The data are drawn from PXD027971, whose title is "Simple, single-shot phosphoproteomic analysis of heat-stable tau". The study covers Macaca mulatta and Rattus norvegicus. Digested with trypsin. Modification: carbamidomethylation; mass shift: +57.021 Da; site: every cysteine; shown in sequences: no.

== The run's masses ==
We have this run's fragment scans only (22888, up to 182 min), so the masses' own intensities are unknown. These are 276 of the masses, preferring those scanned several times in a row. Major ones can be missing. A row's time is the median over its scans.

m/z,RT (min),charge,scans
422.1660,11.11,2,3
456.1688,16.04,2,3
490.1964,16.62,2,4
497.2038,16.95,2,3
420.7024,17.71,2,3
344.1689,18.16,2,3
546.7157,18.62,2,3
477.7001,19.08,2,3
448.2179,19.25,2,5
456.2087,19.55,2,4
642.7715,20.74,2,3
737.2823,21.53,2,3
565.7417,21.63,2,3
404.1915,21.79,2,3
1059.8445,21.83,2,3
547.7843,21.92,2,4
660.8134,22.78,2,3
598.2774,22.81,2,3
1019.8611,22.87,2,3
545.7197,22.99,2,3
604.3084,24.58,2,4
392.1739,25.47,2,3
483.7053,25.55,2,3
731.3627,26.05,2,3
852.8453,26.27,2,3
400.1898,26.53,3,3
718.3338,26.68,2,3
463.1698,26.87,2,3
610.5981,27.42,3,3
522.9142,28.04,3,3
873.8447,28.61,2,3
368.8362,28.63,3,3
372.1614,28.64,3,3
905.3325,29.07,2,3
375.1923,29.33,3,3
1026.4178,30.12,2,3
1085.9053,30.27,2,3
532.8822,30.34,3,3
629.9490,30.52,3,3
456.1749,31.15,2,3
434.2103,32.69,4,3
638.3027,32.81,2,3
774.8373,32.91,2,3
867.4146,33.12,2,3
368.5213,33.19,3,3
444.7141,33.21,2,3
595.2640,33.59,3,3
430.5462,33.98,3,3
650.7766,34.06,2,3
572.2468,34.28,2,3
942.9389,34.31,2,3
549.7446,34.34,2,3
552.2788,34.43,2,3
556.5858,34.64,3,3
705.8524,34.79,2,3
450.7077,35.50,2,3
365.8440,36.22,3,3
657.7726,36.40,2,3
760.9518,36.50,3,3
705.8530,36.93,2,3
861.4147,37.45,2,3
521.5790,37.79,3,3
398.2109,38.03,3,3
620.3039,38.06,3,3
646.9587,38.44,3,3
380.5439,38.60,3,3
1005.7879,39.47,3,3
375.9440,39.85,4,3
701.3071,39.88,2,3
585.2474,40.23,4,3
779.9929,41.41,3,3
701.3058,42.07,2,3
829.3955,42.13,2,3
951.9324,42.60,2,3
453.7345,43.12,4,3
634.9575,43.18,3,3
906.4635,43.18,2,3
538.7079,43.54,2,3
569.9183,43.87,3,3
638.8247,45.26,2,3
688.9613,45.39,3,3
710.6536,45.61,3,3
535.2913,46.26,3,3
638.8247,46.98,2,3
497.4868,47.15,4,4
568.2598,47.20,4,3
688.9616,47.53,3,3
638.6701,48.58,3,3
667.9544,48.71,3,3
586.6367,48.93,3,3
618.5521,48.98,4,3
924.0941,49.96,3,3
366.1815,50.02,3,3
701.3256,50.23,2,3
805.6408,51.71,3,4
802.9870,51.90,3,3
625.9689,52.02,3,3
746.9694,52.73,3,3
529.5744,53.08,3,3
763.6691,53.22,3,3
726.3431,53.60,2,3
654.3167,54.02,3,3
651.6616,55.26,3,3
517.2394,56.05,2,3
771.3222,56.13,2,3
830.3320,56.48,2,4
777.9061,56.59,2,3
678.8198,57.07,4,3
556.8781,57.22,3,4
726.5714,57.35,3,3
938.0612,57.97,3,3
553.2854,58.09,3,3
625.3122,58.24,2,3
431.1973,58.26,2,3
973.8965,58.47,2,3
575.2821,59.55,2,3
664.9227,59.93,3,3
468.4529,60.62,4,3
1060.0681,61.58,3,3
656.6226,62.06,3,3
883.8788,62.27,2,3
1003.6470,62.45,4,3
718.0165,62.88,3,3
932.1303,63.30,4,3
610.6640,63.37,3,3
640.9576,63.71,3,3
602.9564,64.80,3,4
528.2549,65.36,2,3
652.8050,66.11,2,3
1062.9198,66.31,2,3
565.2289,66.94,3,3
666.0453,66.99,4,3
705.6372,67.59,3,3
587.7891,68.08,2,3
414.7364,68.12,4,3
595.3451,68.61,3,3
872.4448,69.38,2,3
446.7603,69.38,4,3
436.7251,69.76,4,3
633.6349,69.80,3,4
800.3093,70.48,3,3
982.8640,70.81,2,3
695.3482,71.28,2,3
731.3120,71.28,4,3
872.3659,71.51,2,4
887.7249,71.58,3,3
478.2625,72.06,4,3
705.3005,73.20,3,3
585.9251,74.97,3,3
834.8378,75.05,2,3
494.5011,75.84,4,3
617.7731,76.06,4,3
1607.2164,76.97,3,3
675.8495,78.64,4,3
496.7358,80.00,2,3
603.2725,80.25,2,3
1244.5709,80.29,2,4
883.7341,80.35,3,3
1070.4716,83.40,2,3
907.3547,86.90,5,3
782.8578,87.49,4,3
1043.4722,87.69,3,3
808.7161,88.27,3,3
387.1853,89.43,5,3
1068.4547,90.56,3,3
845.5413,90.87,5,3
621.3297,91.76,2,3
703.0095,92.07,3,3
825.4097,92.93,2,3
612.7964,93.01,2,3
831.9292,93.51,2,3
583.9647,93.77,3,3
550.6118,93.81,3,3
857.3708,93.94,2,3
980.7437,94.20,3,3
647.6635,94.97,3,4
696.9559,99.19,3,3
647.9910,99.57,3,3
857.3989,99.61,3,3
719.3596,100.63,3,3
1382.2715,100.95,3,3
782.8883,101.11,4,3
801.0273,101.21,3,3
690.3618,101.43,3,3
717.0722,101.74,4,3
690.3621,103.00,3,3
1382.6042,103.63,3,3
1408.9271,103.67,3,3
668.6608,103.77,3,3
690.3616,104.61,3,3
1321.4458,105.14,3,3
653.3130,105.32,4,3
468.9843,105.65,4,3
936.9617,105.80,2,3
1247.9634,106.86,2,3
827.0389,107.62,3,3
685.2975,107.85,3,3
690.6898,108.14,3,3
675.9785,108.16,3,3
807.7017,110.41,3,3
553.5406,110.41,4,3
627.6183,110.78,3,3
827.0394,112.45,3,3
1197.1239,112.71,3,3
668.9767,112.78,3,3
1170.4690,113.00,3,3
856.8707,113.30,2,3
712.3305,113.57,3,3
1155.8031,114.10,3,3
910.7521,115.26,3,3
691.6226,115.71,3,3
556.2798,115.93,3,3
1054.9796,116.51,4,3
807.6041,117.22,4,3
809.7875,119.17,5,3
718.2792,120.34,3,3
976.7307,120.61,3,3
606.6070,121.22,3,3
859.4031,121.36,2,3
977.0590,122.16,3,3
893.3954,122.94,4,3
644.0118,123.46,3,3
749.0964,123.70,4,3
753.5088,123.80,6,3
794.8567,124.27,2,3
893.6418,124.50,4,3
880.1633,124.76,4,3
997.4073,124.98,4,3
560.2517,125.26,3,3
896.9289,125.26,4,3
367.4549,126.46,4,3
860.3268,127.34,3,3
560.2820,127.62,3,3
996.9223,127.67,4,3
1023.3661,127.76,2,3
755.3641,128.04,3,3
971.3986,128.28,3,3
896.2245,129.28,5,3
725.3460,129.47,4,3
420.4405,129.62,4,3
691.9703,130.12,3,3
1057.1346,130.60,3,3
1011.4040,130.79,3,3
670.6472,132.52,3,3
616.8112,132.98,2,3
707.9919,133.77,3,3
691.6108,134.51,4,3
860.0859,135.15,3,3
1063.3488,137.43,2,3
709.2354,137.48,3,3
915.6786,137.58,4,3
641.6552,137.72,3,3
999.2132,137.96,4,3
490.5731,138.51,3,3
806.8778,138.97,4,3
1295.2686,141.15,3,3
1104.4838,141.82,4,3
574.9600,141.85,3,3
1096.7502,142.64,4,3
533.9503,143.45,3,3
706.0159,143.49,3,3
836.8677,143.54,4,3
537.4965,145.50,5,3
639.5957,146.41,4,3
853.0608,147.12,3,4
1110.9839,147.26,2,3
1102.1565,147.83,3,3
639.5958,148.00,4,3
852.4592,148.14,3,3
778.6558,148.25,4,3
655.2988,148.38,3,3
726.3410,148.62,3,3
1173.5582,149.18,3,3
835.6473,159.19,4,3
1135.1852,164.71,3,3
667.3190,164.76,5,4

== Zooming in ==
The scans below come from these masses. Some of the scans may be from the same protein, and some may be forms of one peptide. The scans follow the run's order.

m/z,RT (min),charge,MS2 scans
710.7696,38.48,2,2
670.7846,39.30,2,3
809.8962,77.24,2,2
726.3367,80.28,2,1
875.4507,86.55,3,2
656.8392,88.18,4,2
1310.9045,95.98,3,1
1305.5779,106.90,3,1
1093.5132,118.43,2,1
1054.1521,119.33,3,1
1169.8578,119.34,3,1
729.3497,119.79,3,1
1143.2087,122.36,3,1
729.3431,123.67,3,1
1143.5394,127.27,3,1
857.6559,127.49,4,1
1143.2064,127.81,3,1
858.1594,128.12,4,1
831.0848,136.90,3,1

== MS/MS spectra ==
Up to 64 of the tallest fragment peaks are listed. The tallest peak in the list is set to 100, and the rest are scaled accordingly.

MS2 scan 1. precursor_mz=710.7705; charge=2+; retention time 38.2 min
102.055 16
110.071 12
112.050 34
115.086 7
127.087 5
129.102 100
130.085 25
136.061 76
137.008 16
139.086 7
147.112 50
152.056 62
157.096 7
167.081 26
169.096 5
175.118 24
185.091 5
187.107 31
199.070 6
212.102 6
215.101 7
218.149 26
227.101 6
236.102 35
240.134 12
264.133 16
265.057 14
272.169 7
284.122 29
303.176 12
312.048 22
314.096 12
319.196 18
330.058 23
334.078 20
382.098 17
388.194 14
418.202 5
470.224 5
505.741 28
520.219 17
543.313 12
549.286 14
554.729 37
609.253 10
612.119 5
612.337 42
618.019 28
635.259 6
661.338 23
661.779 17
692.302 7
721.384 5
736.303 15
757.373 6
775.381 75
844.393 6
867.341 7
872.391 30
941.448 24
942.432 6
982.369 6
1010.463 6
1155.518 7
ID: DVS[Phospho]PS[Phospho]PETETAK
Conf.: 0.99
Source protein: Microtubule-associated protein 4 (Map4, Q5M7W5, Rattus norvegicus)
Peak identities: imm E = 102.055, y1-H2O+ = 129.102, y1-NH3+ = 130.085, y1+ = 147.112, a2+ = 187.107, b2+ = 215.101, y2+ = 218.149, b3-H3PO4+ = 284.122, y3+ = 319.196, b3+ = 382.098, y7++ = 388.194, y9++ = 520.219, y5+ = 549.286, y10-H3PO4++ = 554.729, p-H3PO4++ = 661.779, y7-H2O+ = 757.373, y7+ = 775.381, y8-H3PO4+ = 844.393, y9-H3PO4+ = 941.448

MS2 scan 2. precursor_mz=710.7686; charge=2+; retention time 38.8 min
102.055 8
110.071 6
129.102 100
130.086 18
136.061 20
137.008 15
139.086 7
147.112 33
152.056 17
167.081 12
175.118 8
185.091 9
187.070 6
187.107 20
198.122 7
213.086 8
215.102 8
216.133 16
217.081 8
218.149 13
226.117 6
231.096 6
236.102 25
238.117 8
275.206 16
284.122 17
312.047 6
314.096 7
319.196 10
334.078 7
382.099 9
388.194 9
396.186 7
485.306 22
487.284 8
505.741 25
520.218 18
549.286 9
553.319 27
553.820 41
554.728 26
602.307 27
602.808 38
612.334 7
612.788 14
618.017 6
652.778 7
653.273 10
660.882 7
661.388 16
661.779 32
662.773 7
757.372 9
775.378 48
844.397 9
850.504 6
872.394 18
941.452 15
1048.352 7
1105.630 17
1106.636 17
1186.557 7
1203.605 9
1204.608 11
The same precursor as scan 1. The peaks in common include that scan's b3+, y1+, y2+, y3+, y5+, y7+, y7++ and y9++.
ID: DVS[Phospho]PS[Phospho]PETETAK
Conf.: 0.99
Source protein: Microtubule-associated protein 4 (Map4, Q5M7W5, Rattus norvegicus)
Peak identities: imm E = 102.055, y1-H2O+ = 129.102, y1-NH3+ = 130.086, y1+ = 147.112, a2+ = 187.107, b2+ = 215.102, y2+ = 218.149, b3-H3PO4+ = 284.122, y3+ = 319.196, b3+ = 382.099, y7++ = 388.194, y9++ = 520.218, y5+ = 549.286, y10-H3PO4++ = 554.728, p-H3PO4++ = 661.779, y7-H2O+ = 757.372, y7+ = 775.378, y8-H3PO4+ = 844.397, y9-H3PO4+ = 941.452

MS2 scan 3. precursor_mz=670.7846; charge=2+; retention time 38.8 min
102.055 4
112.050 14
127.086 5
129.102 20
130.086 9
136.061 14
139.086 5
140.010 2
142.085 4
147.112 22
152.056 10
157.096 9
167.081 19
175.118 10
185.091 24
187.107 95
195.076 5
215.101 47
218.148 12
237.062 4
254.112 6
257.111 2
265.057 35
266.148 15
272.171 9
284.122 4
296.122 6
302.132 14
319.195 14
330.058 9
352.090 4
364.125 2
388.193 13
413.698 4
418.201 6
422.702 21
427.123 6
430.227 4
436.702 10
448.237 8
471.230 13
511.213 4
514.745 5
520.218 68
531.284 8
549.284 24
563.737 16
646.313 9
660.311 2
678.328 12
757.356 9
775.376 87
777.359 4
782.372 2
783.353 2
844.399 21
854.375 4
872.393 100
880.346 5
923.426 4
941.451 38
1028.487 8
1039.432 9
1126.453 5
Against scan 2, this peptide measures about 79.97 Da lighter. Shared peaks include scan 2's b2+, y1+, y2+, y3+, y5+, y7+, y7++ and y9++. Shifted by that mass: scan 2's b3+ to 302.132.
ID: DVSPS[Phospho]PETETAK
Conf.: 0.99
Source protein: Microtubule-associated protein 4 (Map4, Q5M7W5, Rattus norvegicus)
Peak identities: imm E = 102.055, y1-H2O+ = 129.102, y1-NH3+ = 130.086, y1+ = 147.112, SP-CO internal = 157.096, SP-H2O internal = 167.081, SP internal = 185.091, a2+ = 187.107, b2+ = 215.101, y2+ = 218.148, PS[Phospho]-CO internal = 237.062, PS[Phospho] internal = 265.057, b3-H2O+ = 284.122, b3+ = 302.132, y3+ = 319.195, SPS[Phospho] internal = 352.090, y7++ = 388.193, y8-H3PO4++ = 422.702, y4-H2O+ = 430.227, y4+ = 448.237, y9-H3PO4++ = 471.230, y9-H2O++ = 511.213, y10-H3PO4++ = 514.745, y9++ = 520.218, y5+ = 549.284, y10++ = 563.737, y6-H2O+ = 660.311, y6+ = 678.328, y7+ = 775.376, y8-H3PO4+ = 844.399, y9-H3PO4+ = 941.451, y10-H3PO4+ = 1028.487, y9+ = 1039.432, y10+ = 1126.453

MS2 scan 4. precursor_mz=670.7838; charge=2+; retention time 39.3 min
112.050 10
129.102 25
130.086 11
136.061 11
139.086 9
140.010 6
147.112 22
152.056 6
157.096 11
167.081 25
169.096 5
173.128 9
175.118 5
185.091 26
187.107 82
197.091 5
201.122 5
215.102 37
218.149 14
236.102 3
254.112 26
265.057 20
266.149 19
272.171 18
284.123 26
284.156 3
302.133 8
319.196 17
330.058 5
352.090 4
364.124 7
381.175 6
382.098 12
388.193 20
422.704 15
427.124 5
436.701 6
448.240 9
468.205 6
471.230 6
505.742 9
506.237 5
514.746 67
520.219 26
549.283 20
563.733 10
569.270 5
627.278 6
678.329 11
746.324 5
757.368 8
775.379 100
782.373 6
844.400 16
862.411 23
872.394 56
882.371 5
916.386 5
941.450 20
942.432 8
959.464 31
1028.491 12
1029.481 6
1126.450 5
The same precursor as scan 3. Recurring here: that scan's y3+, y4+, y5+, y6+, y7+, y7++, y9++ and y10++.
ID: DVSPS[Phospho]PETETAK
Conf.: 0.80
Could also be: DVS[Phospho]PSPETETAK, probability 0.20
Localization is not certain.
Source protein: Microtubule-associated protein 4 (Map4, Q5M7W5, Rattus norvegicus)
Peak identities, taking the likeliest candidate: y1-H2O+ = 129.102, y1-NH3+ = 130.086, y1+ = 147.112, SP-CO internal = 157.096, SP-H2O internal = 167.081, SP internal = 185.091, a2+ = 187.107, b2-H2O+ = 197.091, y2-NH3+ = 201.122, b2+ = 215.102, y2+ = 218.149, PS[Phospho] internal = 265.057, b3-H2O+ = 284.123, b3+ = 302.133, y3+ = 319.196, SPS[Phospho] internal = 352.090, b4-H2O+ = 381.175, y7++ = 388.193, y8-H3PO4++ = 422.704, y4+ = 448.240, b5-H3PO4+ = 468.205, y9-H3PO4++ = 471.230, y10-H3PO4++ = 514.746, y9++ = 520.219, y5+ = 549.283, y10++ = 563.733, y6+ = 678.329, y7-H2O+ = 757.368, y7+ = 775.379, y8-H3PO4+ = 844.400, y9-H3PO4+ = 941.450, y10-H3PO4+ = 1028.491

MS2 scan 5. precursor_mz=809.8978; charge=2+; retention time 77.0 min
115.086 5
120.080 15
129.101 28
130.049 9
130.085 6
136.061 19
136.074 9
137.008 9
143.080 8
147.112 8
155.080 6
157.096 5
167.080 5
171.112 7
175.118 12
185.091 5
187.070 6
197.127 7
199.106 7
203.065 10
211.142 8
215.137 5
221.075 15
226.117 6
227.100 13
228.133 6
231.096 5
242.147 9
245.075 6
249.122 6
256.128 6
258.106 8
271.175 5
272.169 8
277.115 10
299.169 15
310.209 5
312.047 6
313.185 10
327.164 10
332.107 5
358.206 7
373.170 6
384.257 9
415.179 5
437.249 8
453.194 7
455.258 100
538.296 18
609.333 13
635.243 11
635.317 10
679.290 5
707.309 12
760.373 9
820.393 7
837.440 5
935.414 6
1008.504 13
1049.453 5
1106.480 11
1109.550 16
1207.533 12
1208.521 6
ID: AAVGLTGNDIAT[Phospho]PPNK
Conf.: 0.99
Source protein: Microtubule-associated protein 4 (Map4, Q5M7W5, Rattus norvegicus)
Peak identities: a2+ = 115.086, y1-H2O+ = 129.101, y1-NH3+ = 130.085, b2+ = 143.080, y1+ = 147.112, VG internal = 157.096, AV internal = 171.112, LT-H2O internal = 197.127, LT internal = 215.137, AVG internal = 228.133, b3+ = 242.147, a4+ = 271.175, b4+ = 299.169, y3+ = 358.206, y4-H2O+ = 437.249, y4+ = 455.258, y5-H3PO4+ = 538.296, y6-H3PO4+ = 609.333, y6+ = 707.309, y7+ = 820.393, y8-H3PO4+ = 837.440, y8+ = 935.414, y10-H3PO4+ = 1008.504, y9+ = 1049.453, y10+ = 1106.480, y11-H3PO4+ = 1109.550, y11+ = 1207.533

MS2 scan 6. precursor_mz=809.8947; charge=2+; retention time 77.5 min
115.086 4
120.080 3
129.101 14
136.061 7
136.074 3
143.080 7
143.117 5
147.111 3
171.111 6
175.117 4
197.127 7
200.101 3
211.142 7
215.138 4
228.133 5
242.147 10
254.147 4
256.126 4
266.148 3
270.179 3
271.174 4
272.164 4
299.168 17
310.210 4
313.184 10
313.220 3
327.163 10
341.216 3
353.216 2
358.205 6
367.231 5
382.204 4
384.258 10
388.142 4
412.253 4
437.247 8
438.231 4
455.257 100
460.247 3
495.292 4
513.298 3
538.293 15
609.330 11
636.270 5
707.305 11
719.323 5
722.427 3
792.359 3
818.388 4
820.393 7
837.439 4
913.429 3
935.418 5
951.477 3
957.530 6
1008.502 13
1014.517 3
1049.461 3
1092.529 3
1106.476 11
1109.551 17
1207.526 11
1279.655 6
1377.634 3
The same precursor as scan 5. The peaks in common include that scan's y3+, y4+, y6+, y7+, y8+, y9+, y10+ and y11+.
ID: AAVGLTGNDIAT[Phospho]PPNK
Conf.: 0.99
Source protein: Microtubule-associated protein 4 (Map4, Q5M7W5, Rattus norvegicus)
Peak identities: a2+ = 115.086, y1-H2O+ = 129.101, b2+ = 143.080, AV-CO internal = 143.117, y1+ = 147.111, AV internal = 171.111, LT-H2O internal = 197.127, LT internal = 215.138, AVG internal = 228.133, b3+ = 242.147, VGL internal = 270.179, a4+ = 271.174, b4+ = 299.168, AVGL internal = 341.216, y3+ = 358.205, a5+ = 384.258, TGND internal = 388.142, b5+ = 412.253, y4-H2O+ = 437.247, y4-NH3+ = 438.231, y4+ = 455.257, b6-H2O+ = 495.292, b6+ = 513.298, y5-H3PO4+ = 538.293, y6-H3PO4+ = 609.330, y5+ = 636.270, y6+ = 707.305, y7+ = 820.393, y8-H3PO4+ = 837.439, y8+ = 935.418, y9-H3PO4+ = 951.477, y10-H3PO4+ = 1008.502, y9+ = 1049.461, y10+ = 1106.476, y11-H3PO4+ = 1109.551, y11+ = 1207.526, y13-H3PO4+ = 1279.655, y13+ = 1377.634

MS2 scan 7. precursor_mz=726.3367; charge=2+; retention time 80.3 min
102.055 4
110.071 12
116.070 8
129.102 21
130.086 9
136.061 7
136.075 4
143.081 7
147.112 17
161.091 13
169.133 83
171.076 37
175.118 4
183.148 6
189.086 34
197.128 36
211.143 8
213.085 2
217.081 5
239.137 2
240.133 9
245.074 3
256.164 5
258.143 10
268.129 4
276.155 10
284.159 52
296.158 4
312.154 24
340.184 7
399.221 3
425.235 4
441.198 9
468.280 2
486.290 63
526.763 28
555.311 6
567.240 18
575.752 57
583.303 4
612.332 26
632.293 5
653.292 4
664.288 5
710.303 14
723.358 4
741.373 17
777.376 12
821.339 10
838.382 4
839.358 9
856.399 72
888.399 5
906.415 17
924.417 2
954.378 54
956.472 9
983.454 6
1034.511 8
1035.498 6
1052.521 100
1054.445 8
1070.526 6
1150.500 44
ID: STLPVDEGS[Phospho]PLEK
Conf.: 0.99
Source protein: Microtubule-associated protein 4 (Map4, Q5M7W5, Rattus norvegicus)
Peak identities: imm E = 102.055, y1-H2O+ = 129.102, y1-NH3+ = 130.086, y1+ = 147.112, a2+ = 161.091, PV-CO internal = 169.133, b2-H2O+ = 171.076, LP-CO internal = 183.148, b2+ = 189.086, PV internal = 197.128, LP internal = 211.143, DE-CO internal = 217.081, DE internal = 245.074, y2-H2O+ = 258.143, y2+ = 276.155, b3-H2O+ = 284.159, PVD internal = 312.154, PLE internal = 340.184, b4+ = 399.221, LPVD internal = 425.235, PVDE internal = 441.198, y4-H2O+ = 468.280, y4+ = 486.290, y10-H3PO4++ = 526.763, y5-H3PO4+ = 555.311, y10-NH3++ = 567.240, y10++ = 575.752, y11-H3PO4++ = 583.303, y6-H3PO4+ = 612.332, y11++ = 632.293, y5+ = 653.292, y6+ = 710.303, y7-H3PO4+ = 741.373, y7-H2O+ = 821.339, y7+ = 839.358, y8-H3PO4+ = 856.399, y8+ = 954.378, y10-H3PO4+ = 1052.521, y10+ = 1150.500

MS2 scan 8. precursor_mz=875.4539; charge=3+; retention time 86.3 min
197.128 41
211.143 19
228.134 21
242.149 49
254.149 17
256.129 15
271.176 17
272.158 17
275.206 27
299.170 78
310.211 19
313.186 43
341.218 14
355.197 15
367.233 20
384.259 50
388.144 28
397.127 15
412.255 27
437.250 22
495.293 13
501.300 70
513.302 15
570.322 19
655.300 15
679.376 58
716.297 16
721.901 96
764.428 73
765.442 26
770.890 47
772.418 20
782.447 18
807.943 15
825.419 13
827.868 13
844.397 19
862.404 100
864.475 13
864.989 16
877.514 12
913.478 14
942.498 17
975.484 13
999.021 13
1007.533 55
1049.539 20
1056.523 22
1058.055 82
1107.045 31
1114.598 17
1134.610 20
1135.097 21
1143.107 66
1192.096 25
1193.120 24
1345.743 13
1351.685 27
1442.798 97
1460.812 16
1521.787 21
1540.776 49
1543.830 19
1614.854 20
Against scan 6, the neutral mass is about 1005.57 Da heavier. Recurring here: scan 6's b3+, b4+, b5+ and b6+.
ID: AAVGLTGNDIATPPNKELPPS[Phospho]PEKK
Conf.: 0.99
Source protein: Microtubule-associated protein 4 (Map4, Q5M7W5, Rattus norvegicus)
Peak identities: LP internal = 211.143, AVG internal = 228.134, b3+ = 242.149, GLT-H2O internal = 254.149, a4+ = 271.176, GLT internal = 272.158, y2+ = 275.206, b4+ = 299.170, AVGL internal = 341.218, PEK internal = 355.197, a5+ = 384.259, TGND internal = 388.144, b5+ = 412.255, PPNK internal = 437.250, b6-H2O+ = 495.293, y4+ = 501.300, b6+ = 513.302, b7+ = 570.322, PPNKEL internal = 679.376, PPS[Phospho]PEK internal = 716.297, y13-H3PO4++ = 721.901, y7-H3PO4+ = 764.428, y13++ = 770.890, y14-H3PO4++ = 772.418, y15-H3PO4++ = 807.943, b17++ = 825.419, y7-H2O+ = 844.397, y7+ = 862.404, y16-H3PO4++ = 864.475, y8-H3PO4+ = 877.514, y16++ = 913.478, y8+ = 975.484, y19-H3PO4++ = 1007.533, y19++ = 1056.523, y20-H3PO4++ = 1058.055, y20++ = 1107.045, y21-H3PO4++ = 1114.598, y22-H3PO4++ = 1143.107, y22++ = 1192.096, y12-H3PO4+ = 1345.743, y13-H3PO4+ = 1442.798, y13+ = 1540.776, y14-H3PO4+ = 1543.830

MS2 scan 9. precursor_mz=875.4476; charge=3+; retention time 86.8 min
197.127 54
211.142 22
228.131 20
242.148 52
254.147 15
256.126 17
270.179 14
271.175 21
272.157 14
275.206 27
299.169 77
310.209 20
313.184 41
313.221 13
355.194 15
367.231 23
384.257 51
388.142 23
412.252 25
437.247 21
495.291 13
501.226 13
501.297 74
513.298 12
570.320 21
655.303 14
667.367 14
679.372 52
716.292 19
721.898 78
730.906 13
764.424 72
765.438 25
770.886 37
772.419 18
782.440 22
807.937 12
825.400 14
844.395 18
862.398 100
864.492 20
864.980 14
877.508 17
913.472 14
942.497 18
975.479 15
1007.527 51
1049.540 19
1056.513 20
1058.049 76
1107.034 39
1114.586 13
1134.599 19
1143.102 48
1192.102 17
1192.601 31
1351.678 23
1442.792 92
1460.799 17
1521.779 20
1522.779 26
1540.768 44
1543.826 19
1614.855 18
Same precursor as scan 8. Recurring here: scan 8's y4+, y7+, y8+, y13+, y13++, y16++, y19++ and y20++.
ID: AAVGLTGNDIATPPNKELPPS[Phospho]PEKK
Conf.: 0.99
Source protein: Microtubule-associated protein 4 (Map4, Q5M7W5, Rattus norvegicus)
Peak identities: LP internal = 211.142, AVG internal = 228.131, b3+ = 242.148, GLT-H2O internal = 254.147, VGL internal = 270.179, a4+ = 271.175, GLT internal = 272.157, y2+ = 275.206, b4+ = 299.169, PEK internal = 355.194, a5+ = 384.257, TGND internal = 388.142, b5+ = 412.252, PPNK internal = 437.247, b6-H2O+ = 495.291, y4+ = 501.297, b6+ = 513.298, b7+ = 570.320, y6-H3PO4+ = 667.367, PPNKEL internal = 679.372, PPS[Phospho]PEK internal = 716.292, y13-H3PO4++ = 721.898, y7-H3PO4+ = 764.424, y13++ = 770.886, y14-H3PO4++ = 772.419, y15-H3PO4++ = 807.937, y7-H2O+ = 844.395, y7+ = 862.398, y8-H3PO4+ = 877.508, y16++ = 913.472, y8+ = 975.479, y19-H3PO4++ = 1007.527, y19++ = 1056.513, y20-H3PO4++ = 1058.049, y20++ = 1107.034, y21-H3PO4++ = 1114.586, y22-H3PO4++ = 1143.102, y13-H3PO4+ = 1442.792, y13+ = 1540.768, y14-H3PO4+ = 1543.826

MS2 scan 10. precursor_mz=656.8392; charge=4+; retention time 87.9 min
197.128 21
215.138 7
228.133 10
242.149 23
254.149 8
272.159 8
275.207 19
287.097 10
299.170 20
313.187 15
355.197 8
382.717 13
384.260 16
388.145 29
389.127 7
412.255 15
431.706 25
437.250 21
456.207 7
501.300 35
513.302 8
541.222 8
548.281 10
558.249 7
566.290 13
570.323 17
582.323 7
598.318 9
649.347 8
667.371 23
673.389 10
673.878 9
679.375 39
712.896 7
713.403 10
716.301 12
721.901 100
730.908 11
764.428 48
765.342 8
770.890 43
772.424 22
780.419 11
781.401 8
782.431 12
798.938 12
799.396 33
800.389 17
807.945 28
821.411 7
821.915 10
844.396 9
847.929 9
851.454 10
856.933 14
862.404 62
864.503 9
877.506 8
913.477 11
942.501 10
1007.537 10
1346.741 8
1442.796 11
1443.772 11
Same neutral mass as scan 9, at another charge. Recurring here: scan 9's b5+, b6+, b7+, y2+, y4+, y7+, y13++ and y16++.
ID: AAVGLTGNDIATPPNKELPPS[Phospho]PEKK
Conf.: 0.99
Source protein: Microtubule-associated protein 4 (Map4, Q5M7W5, Rattus norvegicus)
Peak identities: LT-H2O internal = 197.128, LT internal = 215.138, AVG internal = 228.133, b3+ = 242.149, GLT-H2O internal = 254.149, GLT internal = 272.159, y2+ = 275.207, GND internal = 287.097, b4+ = 299.170, PEK internal = 355.197, y7-H3PO4++ = 382.717, a5+ = 384.260, TGND internal = 388.145, b5+ = 412.255, y7++ = 431.706, PPNK internal = 437.250, y4+ = 501.300, b6+ = 513.302, PPNKE internal = 566.290, b7+ = 570.323, PNKEL internal = 582.323, y6-H3PO4+ = 667.371, PPNKEL internal = 679.375, PPS[Phospho]PEK internal = 716.301, y13-H3PO4++ = 721.901, y7-H3PO4+ = 764.428, y13++ = 770.890, y14-H3PO4++ = 772.424, b9+ = 799.396, y15-H3PO4++ = 807.945, y14++ = 821.411, y14++ 13C = 821.915, y7-H2O+ = 844.396, y15-H2O++ = 847.929, y15++ = 856.933, y7+ = 862.404, y8-H3PO4+ = 877.506, y16++ = 913.477, y19-H3PO4++ = 1007.537, y13-H3PO4+ = 1442.796

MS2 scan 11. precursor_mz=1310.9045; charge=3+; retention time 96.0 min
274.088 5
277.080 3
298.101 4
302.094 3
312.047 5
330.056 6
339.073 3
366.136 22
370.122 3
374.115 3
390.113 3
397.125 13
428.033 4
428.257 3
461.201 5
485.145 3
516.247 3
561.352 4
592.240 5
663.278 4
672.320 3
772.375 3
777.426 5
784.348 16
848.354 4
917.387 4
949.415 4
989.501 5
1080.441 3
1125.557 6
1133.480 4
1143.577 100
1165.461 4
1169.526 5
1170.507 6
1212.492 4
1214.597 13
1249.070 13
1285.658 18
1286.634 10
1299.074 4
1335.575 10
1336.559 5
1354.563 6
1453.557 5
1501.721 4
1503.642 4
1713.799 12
ID: ALEM[Oxidation]MAGQTTDAVPSKESEGS[Phospho]PDTDAAPGPDTDVTLTK isolated at M+1
Conf.: 0.50
Could also be: ALEM[Oxidation]MAGQTTDAVPS[Phospho]KESEGSPDTDAAPGPDTDVTLTK isolated at M+1, probability 0.20; ALEM[Oxidation]MAGQTTDAVPSKES[Phospho]EGSPDTDAAPGPDTDVTLTK isolated at M+1, probability 0.15
Localization is not certain.
Source protein: Microtubule-associated protein 4 (Map4, Q5M7W5, Rattus norvegicus)
Peak identities, taking the likeliest candidate: EM[Oxidation] internal = 277.080, b4+ = 461.201, y5+ = 561.352, b5+ = 592.240, b6+ = 663.278, y7+ = 777.426, b8+ = 848.354, y9+ = 989.501, y11-H2O+ = 1125.557, y11+ = 1143.577, y25-H3PO4++ = 1249.070, y13+ = 1285.658, b13+ = 1335.575, y15+ = 1501.721, y17+ = 1713.799

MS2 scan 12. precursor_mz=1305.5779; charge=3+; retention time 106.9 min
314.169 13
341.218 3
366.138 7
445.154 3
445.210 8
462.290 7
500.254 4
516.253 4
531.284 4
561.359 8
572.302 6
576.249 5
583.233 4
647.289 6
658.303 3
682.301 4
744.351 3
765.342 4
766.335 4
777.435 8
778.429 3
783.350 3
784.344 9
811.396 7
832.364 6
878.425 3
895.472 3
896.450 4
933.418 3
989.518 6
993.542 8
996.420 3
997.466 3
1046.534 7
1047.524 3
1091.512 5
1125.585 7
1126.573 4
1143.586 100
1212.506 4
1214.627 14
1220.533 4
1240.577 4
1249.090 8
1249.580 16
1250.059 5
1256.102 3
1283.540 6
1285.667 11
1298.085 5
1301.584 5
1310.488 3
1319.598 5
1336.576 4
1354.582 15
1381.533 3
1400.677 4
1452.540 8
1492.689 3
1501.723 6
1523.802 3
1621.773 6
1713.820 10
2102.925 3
ID: ALEMMAGQTTDAVPSKESEGS[Phospho]PDTDAAPGPDTDVTLTK isolated at M+1
Conf.: 0.60
Could also be: ALEMMAGQTTDAVPSKES[Phospho]EGSPDTDAAPGPDTDVTLTK isolated at M+1, probability 0.20; ALEMMAGQTTDAVPS[Phospho]KESEGSPDTDAAPGPDTDVTLTK isolated at M+1, probability 0.15
Localization is not certain.
Source protein: Microtubule-associated protein 4 (Map4, Q5M7W5, Rattus norvegicus)
Peak identities, taking the likeliest candidate: b3+ = 314.169, b4+ = 445.210, y4+ = 462.290, y5+ = 561.359, y11++ = 572.302, b5+ = 576.249, PGPDTD internal = 583.233, b6+ = 647.289, PSKESE internal = 658.303, y7+ = 777.435, b8+ = 832.364, b9+ = 933.418, y9+ = 989.518, y10+ = 1046.534, y11-H2O+ = 1125.585, y11-NH3+ = 1126.573, y11+ = 1143.586, y12+ = 1214.627, b12+ = 1220.533, y25-H3PO4++ = 1249.090, y13+ = 1285.667, y25++ = 1298.085, b13-H2O+ = 1301.584, b13+ = 1319.598, y14+ = 1400.677, y30-H3PO4++ = 1492.689, y15+ = 1501.723, y17+ = 1713.820, b21-H3PO4+ = 2102.925

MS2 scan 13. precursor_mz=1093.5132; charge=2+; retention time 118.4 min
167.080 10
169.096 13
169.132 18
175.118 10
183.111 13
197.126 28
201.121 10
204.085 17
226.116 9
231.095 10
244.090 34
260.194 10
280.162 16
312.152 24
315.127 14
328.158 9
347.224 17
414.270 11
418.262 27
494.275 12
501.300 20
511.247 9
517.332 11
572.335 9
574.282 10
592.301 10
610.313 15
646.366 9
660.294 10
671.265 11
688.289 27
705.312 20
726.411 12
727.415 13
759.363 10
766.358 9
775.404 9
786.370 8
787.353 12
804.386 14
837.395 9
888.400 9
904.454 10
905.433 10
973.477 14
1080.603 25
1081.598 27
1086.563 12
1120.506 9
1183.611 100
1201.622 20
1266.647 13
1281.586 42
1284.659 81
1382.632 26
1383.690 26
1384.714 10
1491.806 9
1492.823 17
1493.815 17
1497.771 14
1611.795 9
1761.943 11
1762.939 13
ID: VTEFNNVTPLS[Phospho]EEEVASIK
Conf.: 0.99
Source protein: Microtubule-associated protein 4 (Map4, Q5M7W5, Rattus norvegicus)
Peak identities: b2-H2O+ = 183.111, b2+ = 201.121, TE internal = 231.095, y2+ = 260.194, b3-H2O+ = 312.152, NNV internal = 328.158, y3+ = 347.224, y4+ = 418.262, y5+ = 517.332, y11-H3PO4++ = 592.301, y6+ = 646.366, b6-NH3+ = 688.289, b6+ = 705.312, y7+ = 775.404, b7-H2O+ = 786.370, b7-NH3+ = 787.353, b7+ = 804.386, b8-NH3+ = 888.400, y8+ = 904.454, b8+ = 905.433, y9-H3PO4+ = 973.477, y10-H3PO4+ = 1086.563, y11-H3PO4+ = 1183.611, y11+ = 1281.586, y12-H3PO4+ = 1284.659, y12+ = 1382.632, y14-H3PO4+ = 1497.771, y15-H3PO4+ = 1611.795

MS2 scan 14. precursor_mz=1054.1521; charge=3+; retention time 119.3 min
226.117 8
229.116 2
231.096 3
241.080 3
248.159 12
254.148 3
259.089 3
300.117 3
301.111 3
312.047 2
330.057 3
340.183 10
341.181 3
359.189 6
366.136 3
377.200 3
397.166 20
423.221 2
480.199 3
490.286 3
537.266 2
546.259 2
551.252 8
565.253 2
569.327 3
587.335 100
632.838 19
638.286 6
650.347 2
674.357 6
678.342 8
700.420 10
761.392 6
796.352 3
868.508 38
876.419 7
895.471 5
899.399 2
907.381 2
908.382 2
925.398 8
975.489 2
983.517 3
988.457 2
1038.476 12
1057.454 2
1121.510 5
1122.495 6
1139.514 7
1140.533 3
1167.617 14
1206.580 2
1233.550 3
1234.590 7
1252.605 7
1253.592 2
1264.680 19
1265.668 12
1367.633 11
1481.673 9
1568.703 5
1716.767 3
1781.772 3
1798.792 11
ID: NADLHSGTELTLDNSM[Oxidation]T[Phospho]PPSDPALPLETK
Conf.: 0.95
Source protein: Microtubule-associated protein 4 (Map4, Q5M7W5, Rattus norvegicus)
Peak identities: DL internal = 229.116, TE internal = 231.096, y2+ = 248.159, PSD internal = 300.117, b3+ = 301.111, PLE internal = 340.183, y3-H2O+ = 359.189, y3+ = 377.200, b4-NH3+ = 397.166, y4+ = 490.286, b5+ = 551.252, y5-H2O+ = 569.327, y5+ = 587.335, y12++ = 632.838, b6+ = 638.286, y13-H3PO4++ = 674.357, y6+ = 700.420, b8+ = 796.352, y8+ = 868.508, b9-H2O+ = 907.381, b9-H2O+ 13C = 908.382, b9+ = 925.398, b10+ = 1038.476, b11-H2O+ = 1121.510, b11-NH3+ = 1122.495, b11+ = 1139.514, y11+ = 1167.617, b12-H2O+ = 1234.590, b12+ = 1252.605, b13+ = 1367.633, b14+ = 1481.673, b15+ = 1568.703, b17-H3PO4+ = 1798.792

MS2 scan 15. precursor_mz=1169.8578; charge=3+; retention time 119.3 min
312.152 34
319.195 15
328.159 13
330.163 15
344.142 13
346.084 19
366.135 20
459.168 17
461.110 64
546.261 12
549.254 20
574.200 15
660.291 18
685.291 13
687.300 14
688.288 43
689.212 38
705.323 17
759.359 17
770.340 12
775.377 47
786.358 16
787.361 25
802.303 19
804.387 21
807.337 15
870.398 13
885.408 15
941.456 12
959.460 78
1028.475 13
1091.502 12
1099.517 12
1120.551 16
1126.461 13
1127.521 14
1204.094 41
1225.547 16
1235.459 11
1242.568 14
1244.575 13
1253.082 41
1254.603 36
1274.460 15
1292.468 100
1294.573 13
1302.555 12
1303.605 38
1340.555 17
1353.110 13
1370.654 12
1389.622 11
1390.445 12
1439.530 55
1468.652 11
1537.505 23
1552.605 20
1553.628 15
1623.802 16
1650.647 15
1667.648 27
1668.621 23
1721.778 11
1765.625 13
Against scan 3, this peptide measures about 2167.00 Da heavier. Recurring here: scan 3's y3+, y7+ and y10+.
ID: VTEFNNVTPLS[Phospho]EEEVASIKDVS[Phospho]PSPETETAK
Conf.: 0.65
Could also be: VTEFNNVTPLSEEEVAS[Phospho]IKDVS[Phospho]PSPETETAK, probability 0.20
Localization is not certain.
Source protein: Microtubule-associated protein 4 (Map4, Q5M7W5, Rattus norvegicus)
Peak identities, taking the likeliest candidate: b3-H2O+ = 312.152, y3+ = 319.195, NNV internal = 328.159, b3+ = 330.163, b6-H2O+ = 687.300, b6-NH3+ = 688.288, b6+ = 705.323, y7+ = 775.377, b7-NH3+ = 787.361, b7+ = 804.387, y16++ = 870.398, y9-H2O+ = 941.456, y9+ = 959.460, y10-H3PO4+ = 1028.475, y10+ = 1126.461, y11+ = 1225.547, y12-H3PO4+ = 1242.568, y23-H3PO4++ = 1253.082, y24-H3PO4++ = 1303.605, y12+ = 1340.555, y13-H3PO4+ = 1370.654, y13+ = 1468.652, y16-H2O+ = 1721.778

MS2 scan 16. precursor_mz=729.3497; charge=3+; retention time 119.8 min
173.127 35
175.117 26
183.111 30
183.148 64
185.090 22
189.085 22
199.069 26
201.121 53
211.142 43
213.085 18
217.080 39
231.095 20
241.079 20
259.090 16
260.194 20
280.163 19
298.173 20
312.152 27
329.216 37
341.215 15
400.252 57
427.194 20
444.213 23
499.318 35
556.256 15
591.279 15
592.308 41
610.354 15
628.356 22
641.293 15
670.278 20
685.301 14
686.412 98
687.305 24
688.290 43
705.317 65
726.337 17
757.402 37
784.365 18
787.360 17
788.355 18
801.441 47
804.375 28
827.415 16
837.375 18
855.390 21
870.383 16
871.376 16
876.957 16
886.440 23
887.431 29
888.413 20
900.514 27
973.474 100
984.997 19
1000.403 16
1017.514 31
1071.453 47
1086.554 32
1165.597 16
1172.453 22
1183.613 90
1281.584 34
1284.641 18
The same neutral mass as scan 13, in a different charge state. A modification may sit on another residue here, which would move the fragments between the two sites. Recurring here: that scan's b2+, b6+, b7+, y2+ and y11+.
ID: VTEFNNVTPLSEEEVAS[Phospho]IK
Conf.: 0.99
Source protein: Microtubule-associated protein 4 (Map4, Q5M7W5, Rattus norvegicus)
Peak identities: a2+ = 173.127, b2-H2O+ = 183.111, PL-CO internal = 183.148, SE-CO internal = 189.085, SE-H2O internal = 199.069, b2+ = 201.121, PL internal = 211.142, TE-H2O internal = 213.085, SE internal = 217.080, TE internal = 231.095, EE-H2O internal = 241.079, EE internal = 259.090, y2+ = 260.194, VTP-H2O internal = 280.163, VTP internal = 298.173, b3-H2O+ = 312.152, y3-H3PO4+ = 329.216, y4-H3PO4+ = 400.252, y3+ = 427.194, y5-H3PO4+ = 499.318, PLSEE internal = 556.256, b5+ = 591.279, y11-H3PO4++ = 592.308, y6-H3PO4+ = 628.356, y11++ = 641.293, PLSEEE internal = 685.301, b6-H2O+ = 687.305, b6-NH3+ = 688.290, b6+ = 705.317, y6+ = 726.337, y7-H3PO4+ = 757.402, b7-NH3+ = 787.360, b7+ = 804.375, y7-H2O+ = 837.375, y7+ = 855.390, y8-H3PO4+ = 886.440, b8-H2O+ = 887.431, b8-NH3+ = 888.413, y9-H3PO4+ = 973.474, y9+ = 1071.453, y10-H3PO4+ = 1086.554, y11-H3PO4+ = 1183.613, y11+ = 1281.584, y12-H3PO4+ = 1284.641

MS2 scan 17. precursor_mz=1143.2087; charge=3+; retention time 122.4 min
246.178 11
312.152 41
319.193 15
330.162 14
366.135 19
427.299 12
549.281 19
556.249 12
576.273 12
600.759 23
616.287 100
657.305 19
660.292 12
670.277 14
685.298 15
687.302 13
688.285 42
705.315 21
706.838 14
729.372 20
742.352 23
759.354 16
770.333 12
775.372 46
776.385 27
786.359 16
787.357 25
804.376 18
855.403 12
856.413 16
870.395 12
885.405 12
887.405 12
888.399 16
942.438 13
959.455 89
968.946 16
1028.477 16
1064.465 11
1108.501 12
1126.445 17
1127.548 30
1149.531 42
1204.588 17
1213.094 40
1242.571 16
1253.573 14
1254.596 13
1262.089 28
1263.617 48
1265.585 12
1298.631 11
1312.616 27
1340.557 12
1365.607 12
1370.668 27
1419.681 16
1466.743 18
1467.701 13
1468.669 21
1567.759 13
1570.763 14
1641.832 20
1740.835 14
Compared with scan 16, this peptide measures about 1241.58 Da heavier. The peaks in common include scan 16's b6+ and b7+. Shifted by that mass, divided by the ion's charge: scan 16's y11++ to 1262.089 (y23++ here).
ID: VTEFNNVTPLSEEEVASIKDVS[Phospho]PSPETETAK
Conf.: 0.90
Source protein: Microtubule-associated protein 4 (Map4, Q5M7W5, Rattus norvegicus)
Peak identities: b3-H2O+ = 312.152, y3+ = 319.193, b3+ = 330.162, y5+ = 549.281, PLSEEE internal = 685.298, b6-H2O+ = 687.302, b6-NH3+ = 688.285, b6+ = 705.315, y7+ = 775.372, a7+ = 776.385, b7-H2O+ = 786.359, b7-NH3+ = 787.357, b7+ = 804.376, y16++ = 870.395, b8-H2O+ = 887.405, b8-NH3+ = 888.399, y9-NH3+ = 942.438, y9+ = 959.455, y10-H3PO4+ = 1028.477, y10+ = 1126.445, y11-H3PO4+ = 1127.548, y23-H3PO4++ = 1213.094, y12-H3PO4+ = 1242.571, y23-NH3++ = 1253.573, y23++ = 1262.089, y24-H3PO4++ = 1263.617, y24++ = 1312.616, y12+ = 1340.557, y13-H3PO4+ = 1370.668, y13+ = 1468.669, y15-H3PO4+ = 1570.763, y16-H3PO4+ = 1641.832

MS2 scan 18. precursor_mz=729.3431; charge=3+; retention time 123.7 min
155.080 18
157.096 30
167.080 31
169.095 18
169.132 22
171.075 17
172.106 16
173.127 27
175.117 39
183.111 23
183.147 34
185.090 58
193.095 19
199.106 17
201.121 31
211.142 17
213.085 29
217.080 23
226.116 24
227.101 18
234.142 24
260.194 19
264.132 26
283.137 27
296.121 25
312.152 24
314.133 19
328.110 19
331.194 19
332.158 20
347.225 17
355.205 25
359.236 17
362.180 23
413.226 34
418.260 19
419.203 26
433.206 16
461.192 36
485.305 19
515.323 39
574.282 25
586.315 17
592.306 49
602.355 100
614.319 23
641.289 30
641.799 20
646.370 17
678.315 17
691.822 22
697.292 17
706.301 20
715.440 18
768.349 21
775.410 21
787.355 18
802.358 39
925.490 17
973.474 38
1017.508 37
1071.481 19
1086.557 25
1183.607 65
Same neutral mass as scan 13, at another charge, but 5 min later. The peaks in common include scan 13's b2+, y2+, y3+, y4+, y6+ and y7+.
ID: VTEFNNVTPLS[Phospho]EEEVASIK
Conf.: 0.90
Source protein: Microtubule-associated protein 4 (Map4, Q5M7W5, Rattus norvegicus)
Peak identities: a2+ = 173.127, b2-H2O+ = 183.111, b2+ = 201.121, y2+ = 260.194, b3-H2O+ = 312.152, y3+ = 347.225, y4+ = 418.260, y11-H3PO4++ = 592.306, y11++ = 641.289, y6+ = 646.370, y12++ = 691.822, y7+ = 775.410, b7-NH3+ = 787.355, y9-H3PO4+ = 973.474, y10-H3PO4+ = 1086.557, y11-H3PO4+ = 1183.607

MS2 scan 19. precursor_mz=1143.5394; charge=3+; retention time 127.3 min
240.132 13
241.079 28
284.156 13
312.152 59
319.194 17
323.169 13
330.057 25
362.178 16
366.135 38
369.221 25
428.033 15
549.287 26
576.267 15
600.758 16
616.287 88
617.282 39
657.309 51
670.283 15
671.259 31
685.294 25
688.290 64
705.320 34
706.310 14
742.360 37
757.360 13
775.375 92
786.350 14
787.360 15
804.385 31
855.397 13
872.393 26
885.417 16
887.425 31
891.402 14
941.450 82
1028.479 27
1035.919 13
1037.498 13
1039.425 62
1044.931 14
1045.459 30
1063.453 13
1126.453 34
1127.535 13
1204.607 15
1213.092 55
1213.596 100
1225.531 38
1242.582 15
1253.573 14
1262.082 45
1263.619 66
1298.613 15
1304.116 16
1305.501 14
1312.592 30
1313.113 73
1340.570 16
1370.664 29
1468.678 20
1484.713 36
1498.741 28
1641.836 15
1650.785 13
ID: VTEFNNVTPLSEEEVASIKDVSPS[Phospho]PETETAK isolated at M+1
Conf.: 0.90
Source protein: Microtubule-associated protein 4 (Map4, Q5M7W5, Rattus norvegicus)
Peak identities: VSP internal = 284.156, b3-H2O+ = 312.152, y3+ = 319.194, y5+ = 549.287, b6-NH3+ = 688.290, b6+ = 705.320, y7-H2O+ = 757.360, y7+ = 775.375, b7-NH3+ = 787.360, b7+ = 804.385, b8-H2O+ = 887.425, y9-H3PO4+ = 941.450, y10-H3PO4+ = 1028.479, y9+ = 1039.425, y10+ = 1126.453, y11-H3PO4+ = 1127.535, y23-H3PO4++ = 1213.092, y23-H3PO4++ 13C = 1213.596, y11+ = 1225.531, y12-H3PO4+ = 1242.582, y23-NH3++ = 1253.573, y23++ = 1262.082, y24-H3PO4++ = 1263.619, y24-NH3++ = 1304.116, y24++ = 1312.592, y12+ = 1340.570, y13-H3PO4+ = 1370.664, y13+ = 1468.678, y16-H3PO4+ = 1641.836, y15-H2O+ = 1650.785

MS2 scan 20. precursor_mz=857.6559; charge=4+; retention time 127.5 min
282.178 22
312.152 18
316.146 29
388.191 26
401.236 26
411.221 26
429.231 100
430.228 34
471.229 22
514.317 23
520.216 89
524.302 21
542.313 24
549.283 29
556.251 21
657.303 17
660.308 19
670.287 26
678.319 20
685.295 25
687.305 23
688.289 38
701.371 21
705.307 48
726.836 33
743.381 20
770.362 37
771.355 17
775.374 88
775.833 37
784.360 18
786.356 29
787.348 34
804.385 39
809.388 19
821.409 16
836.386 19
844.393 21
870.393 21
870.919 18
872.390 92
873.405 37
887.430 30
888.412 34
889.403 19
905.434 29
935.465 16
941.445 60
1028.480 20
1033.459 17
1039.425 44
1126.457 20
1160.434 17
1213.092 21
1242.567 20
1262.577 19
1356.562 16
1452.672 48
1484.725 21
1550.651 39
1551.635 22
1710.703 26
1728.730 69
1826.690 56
The same neutral mass as scan 17, at another charge, but 5 min later. A modification may sit on another residue here, which would move the fragments between the two sites. Recurring here: scan 17's b6+, b7+, y5+, y7+, y10+ and y16++.
ID: VTEFNNVTPLSEEEVASIKDVSPS[Phospho]PETETAK
Conf.: 0.90
Source protein: Microtubule-associated protein 4 (Map4, Q5M7W5, Rattus norvegicus)
Peak identities: b3-H2O+ = 312.152, y7++ = 388.191, y4-H2O+ = 430.228, y9-H3PO4++ = 471.229, y9++ = 520.216, y5+ = 549.283, y6-H2O+ = 660.308, y6+ = 678.319, PLSEEE internal = 685.295, b6-H2O+ = 687.305, b6-NH3+ = 688.289, b6+ = 705.307, y7+ = 775.374, b7-H2O+ = 786.356, b7-NH3+ = 787.348, b7+ = 804.385, y22+++ = 809.388, y16-H3PO4++ = 821.409, y8-H3PO4+ = 844.393, y16++ = 870.393, b8-H2O+ = 887.430, b8-NH3+ = 888.412, b8+ = 905.434, y18-H3PO4++ = 935.465, y9-H3PO4+ = 941.445, y10-H3PO4+ = 1028.480, y28+++ = 1033.459, y9+ = 1039.425, y10+ = 1126.457, y23-H3PO4++ = 1213.092, y12-H3PO4+ = 1242.567

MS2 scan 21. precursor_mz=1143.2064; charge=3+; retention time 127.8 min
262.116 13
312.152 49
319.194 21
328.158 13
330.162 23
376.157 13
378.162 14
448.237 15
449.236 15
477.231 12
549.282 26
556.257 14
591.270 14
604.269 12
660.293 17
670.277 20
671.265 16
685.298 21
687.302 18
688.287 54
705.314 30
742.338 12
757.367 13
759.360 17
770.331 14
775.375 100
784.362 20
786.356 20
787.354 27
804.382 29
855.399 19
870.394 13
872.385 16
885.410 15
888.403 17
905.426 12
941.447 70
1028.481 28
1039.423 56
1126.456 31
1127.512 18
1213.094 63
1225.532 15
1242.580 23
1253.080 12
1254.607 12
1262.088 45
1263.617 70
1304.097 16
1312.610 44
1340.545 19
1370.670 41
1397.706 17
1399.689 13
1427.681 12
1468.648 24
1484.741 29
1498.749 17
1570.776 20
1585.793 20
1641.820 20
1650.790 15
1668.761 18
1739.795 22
The same neutral mass as scan 20, at another charge and at about the same time. Recurring here: that scan's b6+, b7+, b8+, y5+, y7+, y9+, y10+ and y16++.
ID: VTEFNNVTPLSEEEVASIKDVSPS[Phospho]PETETAK
Conf.: 0.99
Source protein: Microtubule-associated protein 4 (Map4, Q5M7W5, Rattus norvegicus)
Peak identities: FN internal = 262.116, b3-H2O+ = 312.152, y3+ = 319.194, NNV internal = 328.158, b3+ = 330.162, FNN internal = 376.157, TEF internal = 378.162, y4+ = 448.237, a4+ = 449.236, b4+ = 477.231, y5+ = 549.282, PLSEE internal = 556.257, b5+ = 591.270, y11-H2O++ = 604.269, PLSEEE internal = 685.298, b6-H2O+ = 687.302, b6-NH3+ = 688.287, b6+ = 705.314, y7-H2O+ = 757.367, y7+ = 775.375, b7-NH3+ = 787.354, b7+ = 804.382, y16++ = 870.394, b8-NH3+ = 888.403, b8+ = 905.426, y9-H3PO4+ = 941.447, y10-H3PO4+ = 1028.481, y9+ = 1039.423, y10+ = 1126.456, y23-H3PO4++ = 1213.094, y11+ = 1225.532, y12-H3PO4+ = 1242.580, y23-H2O++ = 1253.080, y23++ = 1262.088, y24-H3PO4++ = 1263.617, y24-NH3++ = 1304.097, y24++ = 1312.610, y12+ = 1340.545, y13-H3PO4+ = 1370.670, y13+ = 1468.648, y15-H3PO4+ = 1570.776, y16-H3PO4+ = 1641.820, y15+ = 1668.761, y16+ = 1739.795

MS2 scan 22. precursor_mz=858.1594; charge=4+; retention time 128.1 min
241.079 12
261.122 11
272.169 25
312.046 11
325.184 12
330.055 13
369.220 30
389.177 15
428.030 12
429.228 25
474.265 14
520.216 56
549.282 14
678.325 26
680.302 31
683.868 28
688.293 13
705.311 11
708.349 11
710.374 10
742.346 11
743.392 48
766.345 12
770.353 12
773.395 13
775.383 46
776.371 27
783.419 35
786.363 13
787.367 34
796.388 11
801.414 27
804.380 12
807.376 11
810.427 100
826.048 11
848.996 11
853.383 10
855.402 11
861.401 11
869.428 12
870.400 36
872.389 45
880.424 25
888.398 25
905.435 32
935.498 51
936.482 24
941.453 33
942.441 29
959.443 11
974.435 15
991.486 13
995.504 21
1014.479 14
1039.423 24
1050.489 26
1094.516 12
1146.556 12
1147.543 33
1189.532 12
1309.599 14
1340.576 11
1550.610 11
ID: VTEFNNVTPLSEEEVASIKDVSPS[Phospho]PETETAK isolated at M+2
Conf.: 0.90
Source protein: Microtubule-associated protein 4 (Map4, Q5M7W5, Rattus norvegicus)
Peak identities: y9++ = 520.216, y5+ = 549.282, y6+ = 678.325, b6-NH3+ = 688.293, b6+ = 705.311, y7+ = 775.383, b7-H2O+ = 786.363, b7-H2O+ 13C = 787.367, b7+ = 804.380, p-NH3++++ = 853.383, y16-H2O++ = 861.401, y16++ = 870.400, b8-NH3+ = 888.398, b8+ = 905.435, y9-H3PO4+ = 941.453, y9+ = 1039.423

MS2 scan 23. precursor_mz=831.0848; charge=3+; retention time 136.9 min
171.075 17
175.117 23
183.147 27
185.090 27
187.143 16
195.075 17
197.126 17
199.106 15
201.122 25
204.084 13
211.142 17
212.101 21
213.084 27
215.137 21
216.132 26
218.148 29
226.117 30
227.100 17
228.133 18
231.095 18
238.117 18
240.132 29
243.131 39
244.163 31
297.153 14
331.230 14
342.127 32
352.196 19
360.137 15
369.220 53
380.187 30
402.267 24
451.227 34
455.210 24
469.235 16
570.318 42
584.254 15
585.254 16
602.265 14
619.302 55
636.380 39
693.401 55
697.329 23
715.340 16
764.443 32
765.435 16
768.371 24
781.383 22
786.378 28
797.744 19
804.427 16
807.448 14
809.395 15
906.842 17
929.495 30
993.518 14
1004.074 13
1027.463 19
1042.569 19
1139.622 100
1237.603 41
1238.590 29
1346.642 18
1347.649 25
ID: ETELELAPAAGTAPLSET[Phospho]EVALAK
Conf.: 0.65
Could also be: ETELELAPAAGTAPLS[Phospho]ETEVALAK, probability 0.25
Localization is not certain.
Source protein: Microtubule-associated protein 4 (Map4, Q5M7W5, Rattus norvegicus)
Peak identities, taking the likeliest candidate: PL-CO internal = 183.147, y2-NH3+ = 201.122, PL internal = 211.142, b2-H2O+ = 213.084, EL-CO internal = 215.137, y2+ = 218.148, b2+ = 231.095, APA internal = 240.132, EL internal = 243.131, PAAG internal = 297.153, y3+ = 331.230, b3-H2O+ = 342.127, b3+ = 360.137, y4+ = 402.267, b4-H2O+ = 455.210, PAAGTA internal = 469.235, y11-H3PO4++ = 570.318, b5-H2O+ = 584.254, b5+ = 602.265, y11++ = 619.302, b6-H2O+ = 697.329, b6+ = 715.340, b7-H2O+ = 768.371, b7+ = 786.378, y17-H3PO4++ = 804.427, y9-H3PO4+ = 929.495, y9+ = 1027.463, y10-H3PO4+ = 1042.569, y11-H3PO4+ = 1139.622, y11+ = 1237.603

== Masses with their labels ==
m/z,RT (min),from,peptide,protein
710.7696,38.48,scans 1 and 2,DVS[Phospho]PS[Phospho]PETETAK,Map4
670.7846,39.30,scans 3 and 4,DVSPS[Phospho]PETETAK,Map4
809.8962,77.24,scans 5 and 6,AAVGLTGNDIAT[Phospho]PPNK,Map4
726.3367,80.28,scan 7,STLPVDEGS[Phospho]PLEK,Map4
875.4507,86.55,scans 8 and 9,AAVGLTGNDIATPPNKELPPS[Phospho]PEKK,Map4
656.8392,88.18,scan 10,AAVGLTGNDIATPPNKELPPS[Phospho]PEKK,Map4
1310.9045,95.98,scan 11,ALEM[Oxidation]MAGQTTDAVPSKESEGS[Phospho]PDTDAAPGPDTDVTLTK isolated at M+1 (site uncertain),Map4
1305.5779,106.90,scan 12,ALEMMAGQTTDAVPSKESEGS[Phospho]PDTDAAPGPDTDVTLTK isolated at M+1 (site uncertain),Map4
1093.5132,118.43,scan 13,VTEFNNVTPLS[Phospho]EEEVASIK,Map4
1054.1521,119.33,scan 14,NADLHSGTELTLDNSM[Oxidation]T[Phospho]PPSDPALPLETK,Map4
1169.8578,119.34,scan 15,VTEFNNVTPLS[Phospho]EEEVASIKDVS[Phospho]PSPETETAK (site uncertain),Map4
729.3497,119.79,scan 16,VTEFNNVTPLSEEEVAS[Phospho]IK,Map4
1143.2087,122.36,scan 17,VTEFNNVTPLSEEEVASIKDVS[Phospho]PSPETETAK,Map4
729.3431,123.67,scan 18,VTEFNNVTPLS[Phospho]EEEVASIK,Map4
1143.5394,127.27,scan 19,VTEFNNVTPLSEEEVASIKDVSPS[Phospho]PETETAK isolated at M+1,Map4
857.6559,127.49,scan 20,VTEFNNVTPLSEEEVASIKDVSPS[Phospho]PETETAK,Map4
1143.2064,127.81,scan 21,VTEFNNVTPLSEEEVASIKDVSPS[Phospho]PETETAK,Map4
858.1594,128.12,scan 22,VTEFNNVTPLSEEEVASIKDVSPS[Phospho]PETETAK isolated at M+2,Map4
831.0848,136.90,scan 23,ETELELAPAAGTAPLSET[Phospho]EVALAK (site uncertain),Map4

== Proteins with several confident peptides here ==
- Scans 1, 2, 3, 4, 5, 6, 7, 8, 9, 10, 11, 12, 13, 14, 15, 16, 17, 18, 19, 20, 21, 22 and 23: 9 peptides of Microtubule-associated protein 4 (Map4, Q5M7W5, Rattus norvegicus). These scans cover residues 240-277, 376-399, 499-558, 610-622 and 648-672 of its 1057 residues.